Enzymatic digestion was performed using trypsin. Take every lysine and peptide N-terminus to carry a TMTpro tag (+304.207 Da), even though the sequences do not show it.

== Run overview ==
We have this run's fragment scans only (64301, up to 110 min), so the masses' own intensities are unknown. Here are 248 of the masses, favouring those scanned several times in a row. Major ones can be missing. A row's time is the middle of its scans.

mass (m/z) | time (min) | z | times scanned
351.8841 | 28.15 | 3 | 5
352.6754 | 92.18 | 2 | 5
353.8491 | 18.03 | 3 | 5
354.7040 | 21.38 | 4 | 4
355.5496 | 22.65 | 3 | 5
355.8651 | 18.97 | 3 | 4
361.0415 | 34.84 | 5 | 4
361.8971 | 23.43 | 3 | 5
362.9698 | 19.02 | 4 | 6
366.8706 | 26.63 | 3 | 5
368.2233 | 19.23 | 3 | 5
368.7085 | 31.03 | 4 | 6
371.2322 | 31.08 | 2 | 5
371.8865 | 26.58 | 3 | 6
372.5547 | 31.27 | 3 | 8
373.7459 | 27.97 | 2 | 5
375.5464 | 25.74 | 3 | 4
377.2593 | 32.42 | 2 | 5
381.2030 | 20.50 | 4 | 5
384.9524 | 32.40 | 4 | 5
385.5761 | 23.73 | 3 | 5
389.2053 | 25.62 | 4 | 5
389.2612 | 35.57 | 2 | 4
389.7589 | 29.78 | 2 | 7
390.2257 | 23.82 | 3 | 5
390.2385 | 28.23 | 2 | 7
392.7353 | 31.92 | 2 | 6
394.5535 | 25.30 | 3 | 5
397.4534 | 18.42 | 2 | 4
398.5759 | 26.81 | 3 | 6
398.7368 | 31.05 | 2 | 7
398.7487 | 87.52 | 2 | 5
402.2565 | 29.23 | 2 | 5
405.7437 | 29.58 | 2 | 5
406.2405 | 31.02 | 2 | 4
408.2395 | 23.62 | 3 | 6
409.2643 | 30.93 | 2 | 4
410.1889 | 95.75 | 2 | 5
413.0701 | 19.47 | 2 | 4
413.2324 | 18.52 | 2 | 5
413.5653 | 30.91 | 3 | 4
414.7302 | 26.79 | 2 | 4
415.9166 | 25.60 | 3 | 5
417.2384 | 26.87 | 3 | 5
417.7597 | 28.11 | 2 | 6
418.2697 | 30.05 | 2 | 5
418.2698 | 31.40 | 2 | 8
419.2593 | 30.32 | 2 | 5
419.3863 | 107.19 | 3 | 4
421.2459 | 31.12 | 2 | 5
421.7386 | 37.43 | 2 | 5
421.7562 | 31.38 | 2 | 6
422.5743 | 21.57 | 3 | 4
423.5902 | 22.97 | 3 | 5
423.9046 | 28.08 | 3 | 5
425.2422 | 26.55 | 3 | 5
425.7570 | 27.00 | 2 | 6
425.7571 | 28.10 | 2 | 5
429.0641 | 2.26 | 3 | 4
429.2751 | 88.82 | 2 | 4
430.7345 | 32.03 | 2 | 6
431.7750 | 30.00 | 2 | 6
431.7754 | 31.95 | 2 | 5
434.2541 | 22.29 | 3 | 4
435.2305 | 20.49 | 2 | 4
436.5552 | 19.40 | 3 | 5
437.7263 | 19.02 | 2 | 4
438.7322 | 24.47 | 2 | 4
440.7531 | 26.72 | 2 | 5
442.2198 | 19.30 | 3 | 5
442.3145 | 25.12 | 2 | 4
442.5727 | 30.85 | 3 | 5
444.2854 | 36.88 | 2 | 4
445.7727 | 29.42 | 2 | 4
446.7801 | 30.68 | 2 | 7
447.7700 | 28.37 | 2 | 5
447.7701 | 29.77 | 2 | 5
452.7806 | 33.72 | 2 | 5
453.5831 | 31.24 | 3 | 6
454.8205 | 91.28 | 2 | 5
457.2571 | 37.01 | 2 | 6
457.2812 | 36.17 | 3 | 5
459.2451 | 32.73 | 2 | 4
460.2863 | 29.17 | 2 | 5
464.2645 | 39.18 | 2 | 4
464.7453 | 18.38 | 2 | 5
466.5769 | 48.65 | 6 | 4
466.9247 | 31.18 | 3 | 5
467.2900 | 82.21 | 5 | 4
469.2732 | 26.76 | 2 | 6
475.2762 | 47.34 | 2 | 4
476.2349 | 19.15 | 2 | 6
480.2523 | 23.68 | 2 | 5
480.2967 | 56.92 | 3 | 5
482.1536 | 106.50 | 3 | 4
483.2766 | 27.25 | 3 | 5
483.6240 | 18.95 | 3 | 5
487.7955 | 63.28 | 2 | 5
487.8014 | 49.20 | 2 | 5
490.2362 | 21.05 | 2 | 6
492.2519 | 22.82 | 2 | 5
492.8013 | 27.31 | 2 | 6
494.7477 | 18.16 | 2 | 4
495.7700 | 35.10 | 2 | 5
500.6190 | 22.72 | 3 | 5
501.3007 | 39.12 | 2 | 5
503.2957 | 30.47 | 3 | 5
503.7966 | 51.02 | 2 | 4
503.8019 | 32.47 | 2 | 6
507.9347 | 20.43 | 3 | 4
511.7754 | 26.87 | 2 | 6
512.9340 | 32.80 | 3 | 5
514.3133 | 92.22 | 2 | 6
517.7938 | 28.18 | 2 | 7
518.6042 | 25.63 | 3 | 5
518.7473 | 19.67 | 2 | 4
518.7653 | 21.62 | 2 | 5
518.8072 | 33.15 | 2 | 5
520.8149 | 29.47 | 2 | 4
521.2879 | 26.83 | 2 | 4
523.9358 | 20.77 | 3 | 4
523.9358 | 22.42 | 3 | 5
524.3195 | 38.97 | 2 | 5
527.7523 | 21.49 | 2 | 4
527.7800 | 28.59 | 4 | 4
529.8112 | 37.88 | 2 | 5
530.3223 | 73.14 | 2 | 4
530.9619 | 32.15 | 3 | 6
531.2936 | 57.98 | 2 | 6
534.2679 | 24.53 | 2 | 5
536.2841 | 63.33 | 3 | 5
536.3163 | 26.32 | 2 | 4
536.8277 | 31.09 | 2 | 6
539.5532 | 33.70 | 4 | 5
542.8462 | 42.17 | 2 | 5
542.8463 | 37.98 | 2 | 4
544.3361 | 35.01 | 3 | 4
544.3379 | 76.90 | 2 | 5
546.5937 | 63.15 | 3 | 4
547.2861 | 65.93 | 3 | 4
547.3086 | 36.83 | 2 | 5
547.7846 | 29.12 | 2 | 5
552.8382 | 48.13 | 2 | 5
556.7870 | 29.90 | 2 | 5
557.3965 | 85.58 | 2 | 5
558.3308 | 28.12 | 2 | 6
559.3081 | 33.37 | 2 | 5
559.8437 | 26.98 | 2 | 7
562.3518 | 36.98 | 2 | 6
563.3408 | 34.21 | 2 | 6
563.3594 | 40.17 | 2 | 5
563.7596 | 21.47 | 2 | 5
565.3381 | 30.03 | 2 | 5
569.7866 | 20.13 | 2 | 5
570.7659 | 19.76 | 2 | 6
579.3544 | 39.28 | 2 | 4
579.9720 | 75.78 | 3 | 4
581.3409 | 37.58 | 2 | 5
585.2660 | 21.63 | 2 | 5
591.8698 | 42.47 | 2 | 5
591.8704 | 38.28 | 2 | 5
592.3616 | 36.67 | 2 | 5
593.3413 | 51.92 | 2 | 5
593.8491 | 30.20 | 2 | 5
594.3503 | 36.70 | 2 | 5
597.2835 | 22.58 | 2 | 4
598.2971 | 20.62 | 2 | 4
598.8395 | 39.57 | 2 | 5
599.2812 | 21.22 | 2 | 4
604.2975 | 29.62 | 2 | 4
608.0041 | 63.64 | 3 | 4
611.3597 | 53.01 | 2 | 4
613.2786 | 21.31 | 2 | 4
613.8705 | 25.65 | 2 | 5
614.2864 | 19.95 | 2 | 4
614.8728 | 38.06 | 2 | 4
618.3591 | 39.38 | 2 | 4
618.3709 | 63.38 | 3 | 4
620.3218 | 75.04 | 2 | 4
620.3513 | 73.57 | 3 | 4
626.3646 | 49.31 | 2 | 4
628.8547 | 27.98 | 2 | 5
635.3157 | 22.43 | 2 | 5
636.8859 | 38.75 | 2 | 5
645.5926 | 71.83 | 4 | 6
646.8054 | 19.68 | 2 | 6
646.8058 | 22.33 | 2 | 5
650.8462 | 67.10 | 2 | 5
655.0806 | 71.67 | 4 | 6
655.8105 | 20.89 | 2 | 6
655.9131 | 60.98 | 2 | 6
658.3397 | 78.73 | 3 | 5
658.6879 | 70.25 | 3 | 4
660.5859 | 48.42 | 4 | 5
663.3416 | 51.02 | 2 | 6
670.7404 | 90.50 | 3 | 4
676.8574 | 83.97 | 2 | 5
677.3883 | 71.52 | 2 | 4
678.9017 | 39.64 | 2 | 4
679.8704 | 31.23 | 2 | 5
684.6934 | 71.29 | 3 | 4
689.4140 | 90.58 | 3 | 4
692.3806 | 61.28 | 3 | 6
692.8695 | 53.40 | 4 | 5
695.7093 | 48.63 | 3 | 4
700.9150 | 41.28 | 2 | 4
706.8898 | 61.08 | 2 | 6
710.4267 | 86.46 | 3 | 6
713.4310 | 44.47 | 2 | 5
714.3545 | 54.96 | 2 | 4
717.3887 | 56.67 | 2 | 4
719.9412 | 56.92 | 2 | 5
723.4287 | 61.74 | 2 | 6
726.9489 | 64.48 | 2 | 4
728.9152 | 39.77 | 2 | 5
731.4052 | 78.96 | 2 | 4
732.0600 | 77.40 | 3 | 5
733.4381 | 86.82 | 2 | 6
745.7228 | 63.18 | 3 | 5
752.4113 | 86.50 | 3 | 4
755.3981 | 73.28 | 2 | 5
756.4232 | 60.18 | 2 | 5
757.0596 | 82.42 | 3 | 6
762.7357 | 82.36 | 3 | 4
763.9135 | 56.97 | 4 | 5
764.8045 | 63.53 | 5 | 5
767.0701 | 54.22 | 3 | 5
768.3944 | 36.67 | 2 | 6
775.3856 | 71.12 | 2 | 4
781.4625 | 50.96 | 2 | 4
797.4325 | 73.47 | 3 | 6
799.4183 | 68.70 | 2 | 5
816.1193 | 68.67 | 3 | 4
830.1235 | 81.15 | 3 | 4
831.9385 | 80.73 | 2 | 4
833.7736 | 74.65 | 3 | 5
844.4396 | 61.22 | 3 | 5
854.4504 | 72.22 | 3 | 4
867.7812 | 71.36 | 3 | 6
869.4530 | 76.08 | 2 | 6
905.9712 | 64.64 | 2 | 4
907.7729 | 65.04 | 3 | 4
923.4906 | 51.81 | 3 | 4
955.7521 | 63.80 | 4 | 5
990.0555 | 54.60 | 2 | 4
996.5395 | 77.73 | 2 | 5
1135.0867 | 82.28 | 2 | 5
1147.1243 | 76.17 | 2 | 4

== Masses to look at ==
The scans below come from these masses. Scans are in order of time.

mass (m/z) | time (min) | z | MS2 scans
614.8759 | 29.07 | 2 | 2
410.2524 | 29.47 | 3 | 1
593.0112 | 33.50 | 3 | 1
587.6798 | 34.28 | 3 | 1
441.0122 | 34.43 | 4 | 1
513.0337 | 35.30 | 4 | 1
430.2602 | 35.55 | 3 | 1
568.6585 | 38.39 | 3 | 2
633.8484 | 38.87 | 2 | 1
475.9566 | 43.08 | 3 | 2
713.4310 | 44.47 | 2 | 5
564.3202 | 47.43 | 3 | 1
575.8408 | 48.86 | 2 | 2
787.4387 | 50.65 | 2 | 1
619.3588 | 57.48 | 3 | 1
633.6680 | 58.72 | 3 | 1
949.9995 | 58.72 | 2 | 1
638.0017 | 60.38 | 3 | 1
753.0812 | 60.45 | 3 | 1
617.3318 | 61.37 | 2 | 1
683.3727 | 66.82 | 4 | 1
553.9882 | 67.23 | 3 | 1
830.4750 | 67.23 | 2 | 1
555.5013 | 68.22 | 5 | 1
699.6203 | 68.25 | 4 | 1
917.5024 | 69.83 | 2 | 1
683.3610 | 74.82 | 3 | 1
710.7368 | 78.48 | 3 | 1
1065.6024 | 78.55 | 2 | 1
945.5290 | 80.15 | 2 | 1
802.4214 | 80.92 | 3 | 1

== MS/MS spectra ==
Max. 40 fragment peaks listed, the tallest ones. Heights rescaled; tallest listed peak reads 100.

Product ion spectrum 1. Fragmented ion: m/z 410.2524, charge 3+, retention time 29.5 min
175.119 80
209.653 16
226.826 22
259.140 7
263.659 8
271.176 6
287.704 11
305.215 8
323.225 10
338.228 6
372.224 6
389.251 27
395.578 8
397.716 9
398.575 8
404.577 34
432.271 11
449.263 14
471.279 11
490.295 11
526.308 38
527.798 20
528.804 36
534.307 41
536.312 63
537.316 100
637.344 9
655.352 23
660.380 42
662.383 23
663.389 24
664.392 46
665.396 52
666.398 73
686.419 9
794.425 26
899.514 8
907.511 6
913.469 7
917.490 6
Assigned peaks: 175.119 y1 +R; 389.251 y3 +TL; 526.308 y4 +H; 263.659 y4²⁺; 655.352 y5 +E; 287.704 b2²⁺ +IR; 471.279 b5²⁺ +EHT; 271.176 y2-NH3; 372.224 y3-NH3; 637.344 y5-H2O; 794.425 y6-NH3; 397.716 y6-NH3²⁺; 686.419 b3-NH3; 404.577 precursor-NH3³⁺; 305.215 tag ion
Likeliest peptide: IREHTLR (prob. 0.99)

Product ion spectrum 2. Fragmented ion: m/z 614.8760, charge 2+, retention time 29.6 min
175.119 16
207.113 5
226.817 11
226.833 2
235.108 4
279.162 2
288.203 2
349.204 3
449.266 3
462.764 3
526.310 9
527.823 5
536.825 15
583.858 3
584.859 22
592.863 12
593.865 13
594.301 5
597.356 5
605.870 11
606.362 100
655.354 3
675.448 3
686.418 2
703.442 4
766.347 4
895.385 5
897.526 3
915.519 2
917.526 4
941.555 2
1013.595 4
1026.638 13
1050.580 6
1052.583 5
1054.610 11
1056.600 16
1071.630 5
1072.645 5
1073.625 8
The same neutral mass as scan 1, in a different charge state and at about the same time. Recurring here: that scan's y1, y4 and y5.
Assigned peaks: 175.119 y1 +R; 288.203 y2 +L; 526.310 y4 +HT; 655.354 y5 +E; 703.442 b3 +IRE; 941.555 b5 +HT; 527.823 b6²⁺ +L; 686.418 b3-NH3; 462.764 b5-NH3²⁺; 675.448 a3; 605.870 precursor-H2O²⁺; 606.362 precursor-NH3²⁺
Likeliest peptide: IREHTLR (prob. 0.85) or none of these (prob. 0.15)

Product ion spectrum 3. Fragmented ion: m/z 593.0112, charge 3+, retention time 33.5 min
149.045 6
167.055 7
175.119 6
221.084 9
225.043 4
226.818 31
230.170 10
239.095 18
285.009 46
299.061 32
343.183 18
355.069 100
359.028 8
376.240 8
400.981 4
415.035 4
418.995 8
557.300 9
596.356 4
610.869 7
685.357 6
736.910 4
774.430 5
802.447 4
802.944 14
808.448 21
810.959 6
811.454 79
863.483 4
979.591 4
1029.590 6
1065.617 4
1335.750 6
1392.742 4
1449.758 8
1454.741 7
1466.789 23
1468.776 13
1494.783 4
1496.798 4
Assigned peaks: 175.119 y1 +R; 376.240 y4²⁺ +SGK; 979.591 y6 +VE; 610.869 y8²⁺ +QI; 1335.750 y9 +D; 557.300 b2 +HD; 685.357 b3 +Q; 343.183 b3²⁺; 863.483 y5-NH3
Likeliest peptide: HDQIVESGKR (prob. 0.90)

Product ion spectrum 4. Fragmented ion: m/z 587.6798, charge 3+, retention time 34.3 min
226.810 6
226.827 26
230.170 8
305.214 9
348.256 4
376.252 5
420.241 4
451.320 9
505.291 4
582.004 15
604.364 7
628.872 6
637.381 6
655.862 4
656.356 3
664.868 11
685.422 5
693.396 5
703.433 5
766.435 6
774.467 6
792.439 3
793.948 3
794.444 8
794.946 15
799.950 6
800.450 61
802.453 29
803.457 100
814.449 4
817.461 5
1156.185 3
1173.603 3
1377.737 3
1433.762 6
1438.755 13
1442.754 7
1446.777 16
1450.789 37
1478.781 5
Assigned peaks: 451.320 y1 +K; 637.381 y3 +GE; 628.872 y9²⁺; 693.396 y10²⁺ +E; 376.252 b1 +A; 505.291 b2 +E; 604.364 b3 +V; 703.433 b4 +V; 774.467 b5 +A; 655.862 b10²⁺; 685.422 b4-H2O; 348.256 a1; 582.004 precursor-NH3³⁺; 305.214 tag ion
Likeliest peptide: AEVVAHGRGEK (prob. 0.99)

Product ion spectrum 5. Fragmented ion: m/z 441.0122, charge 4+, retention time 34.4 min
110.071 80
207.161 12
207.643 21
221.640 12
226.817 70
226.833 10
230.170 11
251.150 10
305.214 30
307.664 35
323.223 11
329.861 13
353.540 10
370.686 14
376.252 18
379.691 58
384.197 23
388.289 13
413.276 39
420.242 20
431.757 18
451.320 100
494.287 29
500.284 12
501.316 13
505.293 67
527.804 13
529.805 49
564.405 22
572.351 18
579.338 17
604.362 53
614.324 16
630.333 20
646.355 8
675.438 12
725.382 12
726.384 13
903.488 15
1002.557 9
Same neutral mass as scan 4, at another charge and at about the same time. The peaks in common include scan 4's b1, b2, b3 and y1.
Assigned peaks: 451.320 y1 +K; 494.287 y6²⁺; 329.861 y6³⁺; 529.805 y7²⁺ +A; 353.540 y7³⁺; 579.338 y8²⁺ +V; 376.252 b1 +A; 505.293 b2 +E; 604.362 b3 +V; 110.071 imm(H); 305.214 tag ion
Likeliest peptide: AEVVAHGRGEK (prob. 0.99)

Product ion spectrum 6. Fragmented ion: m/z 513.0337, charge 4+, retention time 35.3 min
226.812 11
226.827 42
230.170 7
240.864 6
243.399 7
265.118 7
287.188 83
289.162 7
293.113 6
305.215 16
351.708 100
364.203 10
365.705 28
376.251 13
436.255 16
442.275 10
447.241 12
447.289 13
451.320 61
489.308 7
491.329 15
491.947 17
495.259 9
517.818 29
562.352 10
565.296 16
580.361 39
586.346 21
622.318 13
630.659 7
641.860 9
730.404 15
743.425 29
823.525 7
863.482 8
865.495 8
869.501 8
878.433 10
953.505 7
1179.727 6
Assigned peaks: 489.308 y5²⁺; 517.818 y6²⁺ +G; 586.346 y7²⁺ +H; 436.255 b1 +M; 565.296 b2 +E; 622.318 b3 +G; 878.433 b5 +QQ; 641.860 y8-NH3²⁺; 305.215 tag ion
Likeliest peptide: MEGQQHGEQLKR (prob. 0.99)

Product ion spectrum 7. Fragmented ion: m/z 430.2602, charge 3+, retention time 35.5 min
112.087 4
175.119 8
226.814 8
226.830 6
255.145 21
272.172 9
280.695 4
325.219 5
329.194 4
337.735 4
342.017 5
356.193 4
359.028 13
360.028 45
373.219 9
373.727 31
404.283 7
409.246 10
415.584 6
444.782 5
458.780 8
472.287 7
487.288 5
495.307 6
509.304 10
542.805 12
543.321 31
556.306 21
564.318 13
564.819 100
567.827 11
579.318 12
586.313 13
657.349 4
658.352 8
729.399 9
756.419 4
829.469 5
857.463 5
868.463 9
Assigned peaks: 175.119 y1 +R; 272.172 y2 +P; 373.219 y3 +T; 472.287 y4 +V; 543.321 y5 +A; 658.352 y6 +D; 404.283 b1 +V; 280.695 b2²⁺ +R; 373.727 b4²⁺ +AD; 409.246 b5²⁺ +A; 458.780 b6²⁺ +V; 509.304 b7²⁺ +T; 255.145 y2-NH3; 356.193 y3-NH3; 868.463 y8-NH3; 112.087 imm(R-NH3)
Likeliest peptide: VRADAVTPR (prob. 0.99)

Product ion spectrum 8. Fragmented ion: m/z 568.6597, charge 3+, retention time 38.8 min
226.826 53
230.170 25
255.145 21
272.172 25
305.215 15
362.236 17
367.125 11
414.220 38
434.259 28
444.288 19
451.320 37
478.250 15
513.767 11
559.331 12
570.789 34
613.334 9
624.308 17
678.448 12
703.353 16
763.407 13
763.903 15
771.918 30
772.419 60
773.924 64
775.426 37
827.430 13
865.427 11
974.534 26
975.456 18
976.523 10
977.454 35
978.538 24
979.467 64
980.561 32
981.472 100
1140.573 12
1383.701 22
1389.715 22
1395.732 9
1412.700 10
Assigned peaks: 451.320 y1 +K; 678.448 y3 +NI; 1140.573 b8; 305.215 tag ion
Likeliest peptide: AM[Oxidation]EGFVANIK (prob. 0.45) or none of these (prob. 0.55)

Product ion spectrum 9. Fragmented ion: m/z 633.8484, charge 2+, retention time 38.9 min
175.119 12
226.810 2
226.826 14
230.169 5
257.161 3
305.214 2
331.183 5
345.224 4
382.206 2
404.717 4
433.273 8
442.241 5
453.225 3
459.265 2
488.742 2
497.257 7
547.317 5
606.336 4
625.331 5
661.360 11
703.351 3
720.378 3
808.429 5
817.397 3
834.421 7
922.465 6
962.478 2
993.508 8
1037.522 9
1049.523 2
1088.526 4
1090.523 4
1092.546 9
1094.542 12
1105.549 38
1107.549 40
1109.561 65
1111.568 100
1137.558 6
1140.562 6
Assigned peaks: 175.119 y1 +R; 345.224 y3 +AV; 459.265 y4 +N; 606.336 y5 +F; 720.378 y6 +N; 834.421 y7 +N; 433.273 b1 +Q; 547.317 b2 +N; 661.360 b3 +N; 808.429 b4 +F; 922.465 b5 +N; 993.508 b6 +A; 257.161 y2-NH3; 442.241 y4-NH3; 703.351 y6-NH3; 817.397 y7-NH3; 625.331 precursor-NH3²⁺; 305.214 tag ion
Likeliest peptide: QNNFNAVR (prob. 0.99)

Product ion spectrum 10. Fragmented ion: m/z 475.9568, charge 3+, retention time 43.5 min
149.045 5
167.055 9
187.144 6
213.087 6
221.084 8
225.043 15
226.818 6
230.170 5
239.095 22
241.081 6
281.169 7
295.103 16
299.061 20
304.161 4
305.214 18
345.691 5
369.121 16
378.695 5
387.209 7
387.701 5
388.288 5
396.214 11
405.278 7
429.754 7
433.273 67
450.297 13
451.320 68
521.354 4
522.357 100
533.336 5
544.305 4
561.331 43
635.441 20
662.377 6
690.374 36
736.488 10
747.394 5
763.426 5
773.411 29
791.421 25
Assigned peaks: 451.320 y1 +K; 522.357 y2 +A; 635.441 y3 +L; 736.488 y4 +T; 433.273 b1 +Q; 561.331 b2 +Q; 690.374 b3 +E; 791.421 b4 +T; 544.305 b2-NH3; 773.411 b4-H2O; 405.278 a1; 533.336 a2; 662.377 a3; 763.426 a4; 305.214 tag ion
Likeliest peptide: QQETLAK (prob. 0.99)

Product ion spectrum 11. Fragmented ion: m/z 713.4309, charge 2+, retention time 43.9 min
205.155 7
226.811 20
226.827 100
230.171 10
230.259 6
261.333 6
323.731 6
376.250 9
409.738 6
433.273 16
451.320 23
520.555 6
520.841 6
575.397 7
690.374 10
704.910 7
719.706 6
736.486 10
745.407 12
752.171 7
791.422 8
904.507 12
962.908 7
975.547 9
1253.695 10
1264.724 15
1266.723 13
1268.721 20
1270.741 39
The same neutral mass as scan 10, at another charge and at about the same time. Shared peaks include scan 10's b1, b3, b4, y1 and y4.
Assigned peaks: 451.320 y1 +K; 736.486 y4 +TLA; 433.273 b1 +Q; 690.374 b3 +QE; 791.422 b4 +T; 904.507 b5 +L; 975.547 b6 +A
Likeliest peptide: QQETLAK (prob. 0.95)

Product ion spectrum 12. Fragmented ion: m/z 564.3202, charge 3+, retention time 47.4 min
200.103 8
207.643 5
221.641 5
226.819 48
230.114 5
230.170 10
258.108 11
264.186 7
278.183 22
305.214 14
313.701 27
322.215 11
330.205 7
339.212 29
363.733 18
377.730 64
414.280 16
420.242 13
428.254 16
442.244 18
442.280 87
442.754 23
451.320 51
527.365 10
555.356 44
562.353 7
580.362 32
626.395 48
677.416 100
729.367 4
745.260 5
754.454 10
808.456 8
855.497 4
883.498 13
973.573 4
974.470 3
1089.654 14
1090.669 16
Assigned peaks: 451.320 y1 +K; 580.362 y2 +E; 677.416 y3 +P; 339.212 y3²⁺; 808.456 y4 +M; 221.641 b1²⁺ +H; 555.356 b2 +I; 278.183 b2²⁺; 626.395 b3 +A; 313.701 b3²⁺; 754.454 b4 +Q; 377.730 b4²⁺; 883.498 b5 +E; 562.353 y2-H2O; 330.205 y3-H2O²⁺; 414.280 a1; 527.365 a2; 855.497 a5; 200.103 internal AQ; 230.114 internal QE-CO; 258.108 internal QE; 305.214 tag ion
Likeliest peptide: HIAQEMPEK (prob. 0.99)

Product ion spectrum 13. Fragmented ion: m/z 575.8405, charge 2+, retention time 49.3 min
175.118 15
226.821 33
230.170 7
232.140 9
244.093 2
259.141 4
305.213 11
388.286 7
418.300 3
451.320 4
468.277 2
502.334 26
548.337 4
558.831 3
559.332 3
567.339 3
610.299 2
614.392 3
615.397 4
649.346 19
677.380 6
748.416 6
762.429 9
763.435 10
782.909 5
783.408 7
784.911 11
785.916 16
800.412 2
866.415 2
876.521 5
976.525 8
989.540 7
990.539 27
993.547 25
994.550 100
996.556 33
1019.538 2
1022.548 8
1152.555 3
Assigned peaks: 175.118 y1 +R; 502.334 y4 +LLT; 649.346 b3 +TQD; 762.429 b4 +L; 259.141 y2-NH3; 567.339 precursor-NH3²⁺; 305.213 tag ion
Likeliest peptide: TQDLLTR (prob. 0.85) or none of these (prob. 0.15)

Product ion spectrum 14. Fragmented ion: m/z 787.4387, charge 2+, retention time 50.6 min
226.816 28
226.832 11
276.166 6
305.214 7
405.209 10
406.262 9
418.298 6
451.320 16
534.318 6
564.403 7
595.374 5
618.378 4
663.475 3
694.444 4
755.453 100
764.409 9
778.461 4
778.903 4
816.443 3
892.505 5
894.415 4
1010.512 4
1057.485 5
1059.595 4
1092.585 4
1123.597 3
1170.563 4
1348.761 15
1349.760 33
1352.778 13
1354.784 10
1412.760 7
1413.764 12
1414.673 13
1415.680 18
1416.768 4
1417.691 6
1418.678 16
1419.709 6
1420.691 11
Assigned peaks: 451.320 y1 +K; 595.374 y3 +SG; 694.444 y4 +V; 418.298 b1 +L; 618.378 b3 +AE; 892.505 y6-CH4SO; 1092.585 y8-CH4SO; 816.443 b5-CH4SO; 305.214 tag ion
Likeliest peptide: LAEM[Oxidation]DVSGK (prob. 0.90)
Probably mixed in: TQTEM[Oxidation]VLK (2+, m/z 787.46): 534.318 b2; 564.403 y2; 663.475 y3; 764.409 b4; 1010.512 b6; 1123.597 b7

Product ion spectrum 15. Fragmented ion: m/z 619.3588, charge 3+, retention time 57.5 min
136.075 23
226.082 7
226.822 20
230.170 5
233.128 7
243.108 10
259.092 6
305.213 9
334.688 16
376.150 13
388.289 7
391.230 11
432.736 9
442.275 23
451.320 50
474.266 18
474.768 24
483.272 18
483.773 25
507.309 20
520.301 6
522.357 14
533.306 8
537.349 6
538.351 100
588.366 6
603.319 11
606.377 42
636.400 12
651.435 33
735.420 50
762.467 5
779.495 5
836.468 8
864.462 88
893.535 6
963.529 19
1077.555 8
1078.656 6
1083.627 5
Assigned peaks: 451.320 y1 +K; 538.351 y2 +S; 651.435 y3 +L; 779.495 y4 +Q; 893.535 y5 +N; 507.309 b2 +TT; 606.377 b3 +V; 735.420 b4 +E; 864.462 b5 +E; 963.529 b6 +V; 762.467 y4-NH3; 588.366 b3-H2O; 836.468 a5; 243.108 internal NQ; 259.092 internal EE; 305.213 tag ion
Likeliest peptide: TTVEEVNQLSK (prob. 0.99)

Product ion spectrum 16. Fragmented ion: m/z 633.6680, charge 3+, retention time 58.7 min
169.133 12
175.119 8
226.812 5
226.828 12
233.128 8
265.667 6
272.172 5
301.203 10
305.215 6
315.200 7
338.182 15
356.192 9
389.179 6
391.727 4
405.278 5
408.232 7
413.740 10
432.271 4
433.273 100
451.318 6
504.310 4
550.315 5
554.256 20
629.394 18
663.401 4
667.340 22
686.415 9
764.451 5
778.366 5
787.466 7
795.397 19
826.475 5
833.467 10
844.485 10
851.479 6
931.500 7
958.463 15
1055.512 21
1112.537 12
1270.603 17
Assigned peaks: 175.119 y1 +R; 338.182 y2 +Y; 554.256 y4 +SE; 667.340 y5 +L; 795.397 y6 +Q; 958.463 y7 +Y; 1055.512 y8 +P; 1112.537 y9 +G; 1270.603 y11 +GT; 433.273 b1 +Q; 629.394 b3 +PV; 686.415 b4 +G; 787.466 b5 +T; 844.485 b6 +G; 778.366 y6-NH3; 826.475 b6-H2O; 405.278 a1; 389.179 internal PYQ; 305.215 tag ion
Likeliest peptide: QPVGTGPYQLSEYR (prob. 0.99)

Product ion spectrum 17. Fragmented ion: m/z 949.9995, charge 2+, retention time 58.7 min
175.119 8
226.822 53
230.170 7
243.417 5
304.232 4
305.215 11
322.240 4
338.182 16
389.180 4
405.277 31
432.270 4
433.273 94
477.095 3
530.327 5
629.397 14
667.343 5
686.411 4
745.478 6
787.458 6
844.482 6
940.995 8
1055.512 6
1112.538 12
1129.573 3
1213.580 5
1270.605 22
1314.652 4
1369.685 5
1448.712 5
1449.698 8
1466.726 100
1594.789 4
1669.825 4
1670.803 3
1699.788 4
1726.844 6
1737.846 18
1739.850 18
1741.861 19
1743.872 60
Same neutral mass as scan 16, at another charge and at about the same time. Shared peaks include that scan's b5, b6, y1, y2, y5, y8, y9 and y11.
Assigned peaks: 175.119 y1 +R; 338.182 y2 +Y; 667.343 y5 +LSE; 1055.512 y8 +PYQ; 1112.538 y9 +G; 1213.580 y10 +T; 1270.605 y11 +G; 1369.685 y12 +V; 1466.726 y13 +P; 433.273 b1 +Q; 530.327 b2 +P; 629.397 b3 +V; 686.411 b4 +G; 787.458 b5 +T; 844.482 b6 +G; 1448.712 y13-H2O; 1449.698 y13-NH3; 405.277 a1; 940.995 precursor-H2O²⁺; 389.180 internal PYQ; 305.215 tag ion
Likeliest peptide: QPVGTGPYQLSEYR (prob. 0.99)

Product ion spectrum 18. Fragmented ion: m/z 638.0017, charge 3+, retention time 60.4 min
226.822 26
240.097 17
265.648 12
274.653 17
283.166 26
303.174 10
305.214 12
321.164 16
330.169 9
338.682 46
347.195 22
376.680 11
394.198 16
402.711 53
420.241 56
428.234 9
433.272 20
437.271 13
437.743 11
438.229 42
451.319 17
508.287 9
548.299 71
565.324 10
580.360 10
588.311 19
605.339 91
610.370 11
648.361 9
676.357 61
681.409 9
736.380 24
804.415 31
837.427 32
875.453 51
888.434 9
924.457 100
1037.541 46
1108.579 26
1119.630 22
Assigned peaks: 508.287 y4; 605.339 y5 +P; 303.174 y5²⁺; 736.380 y6 +M; 837.427 y7 +T; 924.457 y8 +S; 1037.541 y9 +I; 1108.579 y10 +A; 420.241 b1 +D; 548.299 b2 +Q; 676.357 b3 +Q; 804.415 b4 +Q; 875.453 b5 +A; 588.311 y5-NH3; 648.361 a3; 305.214 tag ion
Likeliest peptide: DQQQAISTMPGIYR (prob. 0.99)

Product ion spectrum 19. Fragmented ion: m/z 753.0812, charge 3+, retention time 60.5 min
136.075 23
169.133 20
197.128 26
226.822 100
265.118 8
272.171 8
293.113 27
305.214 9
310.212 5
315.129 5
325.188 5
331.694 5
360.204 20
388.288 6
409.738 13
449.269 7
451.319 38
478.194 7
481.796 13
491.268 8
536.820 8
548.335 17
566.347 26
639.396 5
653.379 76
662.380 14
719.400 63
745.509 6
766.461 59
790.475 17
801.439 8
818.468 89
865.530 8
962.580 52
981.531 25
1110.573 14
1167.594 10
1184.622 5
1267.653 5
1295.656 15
Assigned peaks: 451.319 y1 +K; 566.347 y2 +D; 653.379 y3 +S; 766.461 y4 +I; 865.530 y5 +V; 962.580 y6 +P; 481.796 y6²⁺; 449.269 b2 +GS; 548.335 b3 +V; 662.380 b4 +N; 719.400 b5 +G; 818.468 b6 +V; 981.531 b7 +Y; 1110.573 b8 +E; 1167.594 b9 +G; 1295.656 b10 +Q; 536.820 y7-H2O²⁺; 801.439 b6-NH3; 790.475 a6; 1267.653 a10; 169.133 internal PV-CO; 197.128 internal PV; 265.118 internal YE-CO; 293.113 internal YE; 310.212 internal PVI; 315.129 internal EGQ; 325.188 internal QPV; 478.194 internal YEGQ; 136.075 imm(Y); 305.214 tag ion
Likeliest peptide: GSVNGVYEGQPVISDK (prob. 0.99)

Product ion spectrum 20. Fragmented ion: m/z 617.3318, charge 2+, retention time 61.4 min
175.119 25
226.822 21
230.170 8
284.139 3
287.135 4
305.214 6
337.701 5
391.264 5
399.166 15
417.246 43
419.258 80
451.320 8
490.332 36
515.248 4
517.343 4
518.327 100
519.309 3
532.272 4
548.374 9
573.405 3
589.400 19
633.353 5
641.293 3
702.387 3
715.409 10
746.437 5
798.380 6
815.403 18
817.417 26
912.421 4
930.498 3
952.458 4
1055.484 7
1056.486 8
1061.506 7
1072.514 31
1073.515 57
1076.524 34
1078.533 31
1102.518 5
Assigned peaks: 175.119 y1 +R; 417.246 y3 +LE; 532.272 y4 +D; 815.403 y6 +PW; 419.258 b1 +N; 702.387 b3 +PW; 817.417 b4 +D; 930.498 b5 +L; 287.135 y2-NH3; 515.248 y4-NH3; 798.380 y6-NH3; 391.264 a1; 399.166 internal PWD; 641.293 internal PWDLE; 305.214 tag ion
Likeliest peptide: NPWDLER (prob. 0.99)

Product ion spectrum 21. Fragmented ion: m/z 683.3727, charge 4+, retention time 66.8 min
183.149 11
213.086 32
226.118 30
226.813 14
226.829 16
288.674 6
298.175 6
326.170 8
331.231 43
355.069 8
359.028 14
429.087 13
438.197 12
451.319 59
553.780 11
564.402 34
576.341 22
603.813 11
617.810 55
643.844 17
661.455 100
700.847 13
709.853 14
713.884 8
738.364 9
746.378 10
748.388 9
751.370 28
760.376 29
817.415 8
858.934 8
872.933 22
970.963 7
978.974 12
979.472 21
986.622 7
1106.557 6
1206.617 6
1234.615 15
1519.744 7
Assigned peaks: 451.319 y1 +K; 564.402 y2 +L; 661.455 y3 +P; 331.231 y3²⁺; 986.622 y6 +PDI; 576.341 b2 +RN[Deamidated]; 288.674 b2²⁺; 748.388 b4 +GD; 1106.557 b7 +MLN; 553.780 b7²⁺; 1234.615 b8 +Q; 617.810 b8²⁺; 709.853 b10²⁺ +PS; 1519.744 b11 +T; 760.376 b11²⁺; 872.933 b13²⁺ +PQ; 978.974 b15²⁺ +PD; 700.847 b10-H2O²⁺; 751.370 b11-H2O²⁺; 1206.617 a8; 213.086 internal PD; 226.118 internal QP; 326.170 internal PDI; 438.197 internal PQPD; 979.472 b15²⁺ 13C
Likeliest peptide: RN[Deamidated]GDMLNQPSTPQPDIPLK (prob. 0.99)

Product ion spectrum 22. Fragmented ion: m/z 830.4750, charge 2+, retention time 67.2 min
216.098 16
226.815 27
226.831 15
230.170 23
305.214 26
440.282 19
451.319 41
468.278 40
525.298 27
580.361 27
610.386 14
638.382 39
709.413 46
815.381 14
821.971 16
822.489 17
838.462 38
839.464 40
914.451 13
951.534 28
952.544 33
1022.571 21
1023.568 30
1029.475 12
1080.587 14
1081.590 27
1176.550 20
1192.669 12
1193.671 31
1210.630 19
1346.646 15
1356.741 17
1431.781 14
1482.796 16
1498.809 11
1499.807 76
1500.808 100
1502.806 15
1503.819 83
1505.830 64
Assigned peaks: 451.319 y1 +K; 580.361 y2 +E; 822.489 y4 +IE; 1022.571 y6 +AE; 1192.669 y8 +GI; 468.278 b1 +Y; 525.298 b2 +G; 638.382 b3 +I; 709.413 b4 +A; 838.462 b5 +E; 1080.587 b7 +IE; 440.282 a1; 610.386 a3; 305.214 tag ion; 839.464 b5 13C
Likeliest peptide: YGIAEIEEK (prob. 0.99)

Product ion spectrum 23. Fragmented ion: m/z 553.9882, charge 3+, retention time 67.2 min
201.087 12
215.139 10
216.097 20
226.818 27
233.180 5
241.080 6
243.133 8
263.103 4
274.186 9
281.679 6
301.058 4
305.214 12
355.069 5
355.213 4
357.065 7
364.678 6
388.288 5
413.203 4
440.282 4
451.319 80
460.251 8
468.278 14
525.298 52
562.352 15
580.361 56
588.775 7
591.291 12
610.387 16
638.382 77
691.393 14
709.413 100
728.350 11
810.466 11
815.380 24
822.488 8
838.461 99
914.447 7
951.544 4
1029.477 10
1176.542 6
Same neutral mass as scan 22, at another charge and at about the same time. Recurring here: that scan's b1, b2, b3, b4, b5, y1, y2 and y4.
Assigned peaks: 451.319 y1 +K; 580.361 y2 +E; 822.488 y4 +IE; 468.278 b1 +Y; 525.298 b2 +G; 638.382 b3 +I; 709.413 b4 +A; 838.461 b5 +E; 951.544 b6 +I; 562.352 y2-H2O; 281.679 y2-H2O²⁺; 691.393 y3-H2O; 440.282 a1; 610.387 a3; 810.466 a5; 201.087 internal AE; 215.139 internal EI-CO; 243.133 internal EI; 305.214 tag ion
Likeliest peptide: YGIAEIEEK (prob. 0.99)

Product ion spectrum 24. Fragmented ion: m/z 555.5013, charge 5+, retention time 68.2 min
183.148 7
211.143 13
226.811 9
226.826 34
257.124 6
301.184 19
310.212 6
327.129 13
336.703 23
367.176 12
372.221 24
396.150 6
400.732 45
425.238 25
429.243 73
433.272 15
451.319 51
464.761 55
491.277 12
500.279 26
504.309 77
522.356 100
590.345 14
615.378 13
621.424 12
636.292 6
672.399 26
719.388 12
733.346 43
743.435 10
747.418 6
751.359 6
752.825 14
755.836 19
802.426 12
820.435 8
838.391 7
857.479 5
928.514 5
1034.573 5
Assigned peaks: 451.319 y1 +K; 522.356 y2 +A; 621.424 y3 +V; 1034.573 y7; 433.272 b2 +GA; 504.309 b3 +A; 672.399 b5 +PA; 743.435 b6 +A; 857.479 b8 +GG; 928.514 b9 +A; 257.124 internal AAGG; 310.212 internal PLV; 327.129 internal DPN; 425.238 internal PLVD
Likeliest peptide: GAAPAAGGAAAGGMPLVDPNDSVAK (prob. 0.90)
Probably mixed in: DAVETLPMMAQR (3+, m/z 555.96): 491.277 b2; 590.345 b3; 636.292 y5; 719.388 b4; 733.346 y6; 820.435 b5

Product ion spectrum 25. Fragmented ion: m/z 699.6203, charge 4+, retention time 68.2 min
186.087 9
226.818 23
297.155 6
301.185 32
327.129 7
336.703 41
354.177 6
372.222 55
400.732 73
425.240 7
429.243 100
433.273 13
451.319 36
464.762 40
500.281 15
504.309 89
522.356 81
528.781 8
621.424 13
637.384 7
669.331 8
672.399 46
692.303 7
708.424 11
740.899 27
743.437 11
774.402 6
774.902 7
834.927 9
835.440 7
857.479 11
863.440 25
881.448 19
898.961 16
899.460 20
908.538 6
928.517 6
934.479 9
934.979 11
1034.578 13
Compared with scan 24, the neutral mass is about 21.98 Da heavier. Shared peaks include scan 24's b5, b6, b8, b9, y1, y2, y3 and y7.
Assigned peaks: 451.319 y1 +K; 522.356 y2 +A; 621.424 y3 +V; 1034.578 y7; 740.899 y11²⁺; 834.927 y13²⁺ +GM; 863.440 y14²⁺ +G; 898.961 y15²⁺ +A; 934.479 y16²⁺ +A; 433.273 b2 +GA; 504.309 b3 +A; 672.399 b5 +PA; 743.437 b6 +A; 857.479 b8 +GG; 928.517 b9 +A; 186.087 internal AGG; 297.155 internal PAAG; 327.129 internal PND; 354.177 internal PAAGG; 899.460 y15²⁺ 13C; 934.979 y16²⁺ 13C
Likeliest peptide: GAAPAAGGAAAGGMPLVDPNDSVAK + a sodium ion in place of a proton (+21.982 Da) (site open) (prob. 0.90)

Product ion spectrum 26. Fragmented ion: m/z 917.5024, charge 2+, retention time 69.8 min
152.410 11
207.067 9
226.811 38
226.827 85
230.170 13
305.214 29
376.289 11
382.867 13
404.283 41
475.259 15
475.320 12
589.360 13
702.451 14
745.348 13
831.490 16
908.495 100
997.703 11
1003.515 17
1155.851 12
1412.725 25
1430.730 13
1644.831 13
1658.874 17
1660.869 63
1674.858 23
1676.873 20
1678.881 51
Assigned peaks: no assignments
Likeliest peptide: none found

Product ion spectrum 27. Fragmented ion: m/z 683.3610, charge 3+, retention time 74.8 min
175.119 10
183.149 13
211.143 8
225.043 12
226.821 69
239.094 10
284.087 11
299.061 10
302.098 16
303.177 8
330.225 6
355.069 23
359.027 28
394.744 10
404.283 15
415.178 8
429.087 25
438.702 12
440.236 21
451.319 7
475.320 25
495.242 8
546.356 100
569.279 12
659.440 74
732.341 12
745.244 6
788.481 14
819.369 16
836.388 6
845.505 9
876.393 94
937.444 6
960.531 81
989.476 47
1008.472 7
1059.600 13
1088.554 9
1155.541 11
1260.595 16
Assigned peaks: 175.119 y1 +R; 303.177 y3 +GA; 440.236 y4 +H; 569.279 y5 +Q[Deamidated]; 732.341 y6 +Y; 819.369 y7 +S; 876.393 y8 +G; 438.702 y8²⁺; 989.476 y9 +L; 495.242 y9²⁺; 1088.554 y10 +V; 1260.595 y12 +GD; 404.283 b1 +V; 475.320 b2 +A; 546.356 b3 +A; 659.440 b4 +L; 788.481 b5 +E; 845.505 b6 +G; 960.531 b7 +D; 1059.600 b8 +V; 284.087 internal EGD-H2O; 302.098 internal EGD; 415.178 internal LEGD
Likeliest peptide: VAALEGDVLGSYQ[Deamidated]HGAR (prob. 0.99)

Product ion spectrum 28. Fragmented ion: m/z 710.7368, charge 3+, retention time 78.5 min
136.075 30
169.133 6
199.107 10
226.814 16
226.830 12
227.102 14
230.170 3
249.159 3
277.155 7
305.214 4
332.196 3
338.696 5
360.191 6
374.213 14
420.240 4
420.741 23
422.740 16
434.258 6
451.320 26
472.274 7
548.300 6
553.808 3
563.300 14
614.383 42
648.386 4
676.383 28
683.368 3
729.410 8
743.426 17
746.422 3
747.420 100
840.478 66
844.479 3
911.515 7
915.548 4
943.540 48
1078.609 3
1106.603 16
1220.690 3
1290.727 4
Assigned peaks: 451.320 y1 +K; 614.383 y2 +Y; 743.426 y3 +E; 840.478 y4 +P; 420.741 y4²⁺; 911.515 y5 +A; 434.258 b1 +E; 563.300 b2 +E; 676.383 b3 +I; 747.420 b4 +A; 844.479 b5 +P; 943.540 b6 +V; 1106.603 b7 +Y; 1290.727 b9 +LA; 729.410 b4-H2O; 648.386 a3; 915.548 a6; 1078.609 a7; 199.107 internal PE-CO; 227.102 internal PE; 249.159 internal YL-CO; 277.155 internal YL; 360.191 internal PVY; 136.075 imm(Y); 305.214 tag ion
Likeliest peptide: EEIAPVYLAPEYK (prob. 0.99)

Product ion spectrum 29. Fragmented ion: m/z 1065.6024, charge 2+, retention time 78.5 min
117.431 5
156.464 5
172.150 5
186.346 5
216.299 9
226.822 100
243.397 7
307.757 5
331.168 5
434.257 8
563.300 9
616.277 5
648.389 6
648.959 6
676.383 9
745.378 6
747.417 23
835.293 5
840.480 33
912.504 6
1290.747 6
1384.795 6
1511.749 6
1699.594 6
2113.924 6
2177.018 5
Same neutral mass as scan 28, in a different charge state and at about the same time. Recurring here: that scan's b1, b2, b3, b4 and y4.
Assigned peaks: 840.480 y4; 434.257 b1 +E; 563.300 b2 +E; 676.383 b3 +I; 747.417 b4 +A; 648.389 a3
Likeliest peptide: EEIAPVYLAPEYK (prob. 0.90)

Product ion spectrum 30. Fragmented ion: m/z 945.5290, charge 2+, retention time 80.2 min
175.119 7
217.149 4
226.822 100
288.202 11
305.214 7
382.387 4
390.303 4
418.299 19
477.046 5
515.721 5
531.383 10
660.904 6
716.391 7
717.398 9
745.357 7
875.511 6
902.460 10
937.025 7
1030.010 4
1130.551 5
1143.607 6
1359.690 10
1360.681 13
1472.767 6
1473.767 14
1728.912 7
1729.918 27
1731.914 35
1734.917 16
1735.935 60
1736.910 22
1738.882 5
Assigned peaks: 175.119 y1 +R; 288.202 y2 +L; 716.391 y6; 902.460 y8 +GE; 1143.607 y10 +QL; 1359.690 y12 +SE; 1472.767 y13 +L; 418.299 b1 +L; 531.383 b2 +L; 875.511 b5 +SEQ; 390.303 a1; 937.025 precursor-NH3²⁺; 305.214 tag ion
Likeliest peptide: LLSEQLGEGEIELR (prob. 0.99)

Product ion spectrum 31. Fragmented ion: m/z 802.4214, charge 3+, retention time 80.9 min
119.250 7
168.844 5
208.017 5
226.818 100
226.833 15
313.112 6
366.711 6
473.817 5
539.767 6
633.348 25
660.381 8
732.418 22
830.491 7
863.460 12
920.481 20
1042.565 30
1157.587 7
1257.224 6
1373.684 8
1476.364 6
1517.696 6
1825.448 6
Assigned peaks: 660.381 y5; 830.491 y7 +AV; 1042.565 y9 +PD; 1157.587 y10 +D; 633.348 b3 +QAE; 732.418 b4 +V; 863.460 b5 +M; 920.481 b6 +G
Likeliest peptide: QAEVMGIGGTDPDAVMLIQR (prob. 0.90)

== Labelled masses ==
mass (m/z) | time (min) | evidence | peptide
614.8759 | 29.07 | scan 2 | IREHTLR
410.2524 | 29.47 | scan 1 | IREHTLR
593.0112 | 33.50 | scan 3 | HDQIVESGKR
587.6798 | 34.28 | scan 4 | AEVVAHGRGEK
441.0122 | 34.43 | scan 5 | AEVVAHGRGEK
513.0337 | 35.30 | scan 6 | MEGQQHGEQLKR
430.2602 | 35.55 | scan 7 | VRADAVTPR
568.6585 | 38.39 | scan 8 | AM[Oxidation]EGFVANIK (only a guess)
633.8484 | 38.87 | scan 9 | QNNFNAVR
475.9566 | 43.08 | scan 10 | QQETLAK
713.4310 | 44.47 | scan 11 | QQETLAK
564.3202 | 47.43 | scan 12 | HIAQEMPEK
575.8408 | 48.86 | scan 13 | TQDLLTR
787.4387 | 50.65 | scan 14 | LAEM[Oxidation]DVSGK
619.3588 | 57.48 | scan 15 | TTVEEVNQLSK
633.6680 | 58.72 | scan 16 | QPVGTGPYQLSEYR
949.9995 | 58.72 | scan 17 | QPVGTGPYQLSEYR
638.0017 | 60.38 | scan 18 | DQQQAISTMPGIYR
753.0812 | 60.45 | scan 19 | GSVNGVYEGQPVISDK
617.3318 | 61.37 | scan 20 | NPWDLER
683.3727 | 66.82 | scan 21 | RN[Deamidated]GDMLNQPSTPQPDIPLK
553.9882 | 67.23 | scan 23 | YGIAEIEEK
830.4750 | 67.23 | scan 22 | YGIAEIEEK
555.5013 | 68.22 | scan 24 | GAAPAAGGAAAGGMPLVDPNDSVAK
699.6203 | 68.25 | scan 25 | GAAPAAGGAAAGGMPLVDPNDSVAK and a sodium ion in place of a proton (+21.982 Da), position not fixed by the fragments
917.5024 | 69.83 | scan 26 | unlabelled
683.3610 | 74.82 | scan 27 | VAALEGDVLGSYQ[Deamidated]HGAR
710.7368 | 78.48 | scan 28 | EEIAPVYLAPEYK
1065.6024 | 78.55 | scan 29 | EEIAPVYLAPEYK
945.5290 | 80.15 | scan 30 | LLSEQLGEGEIELR
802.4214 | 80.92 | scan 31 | QAEVMGIGGTDPDAVMLIQR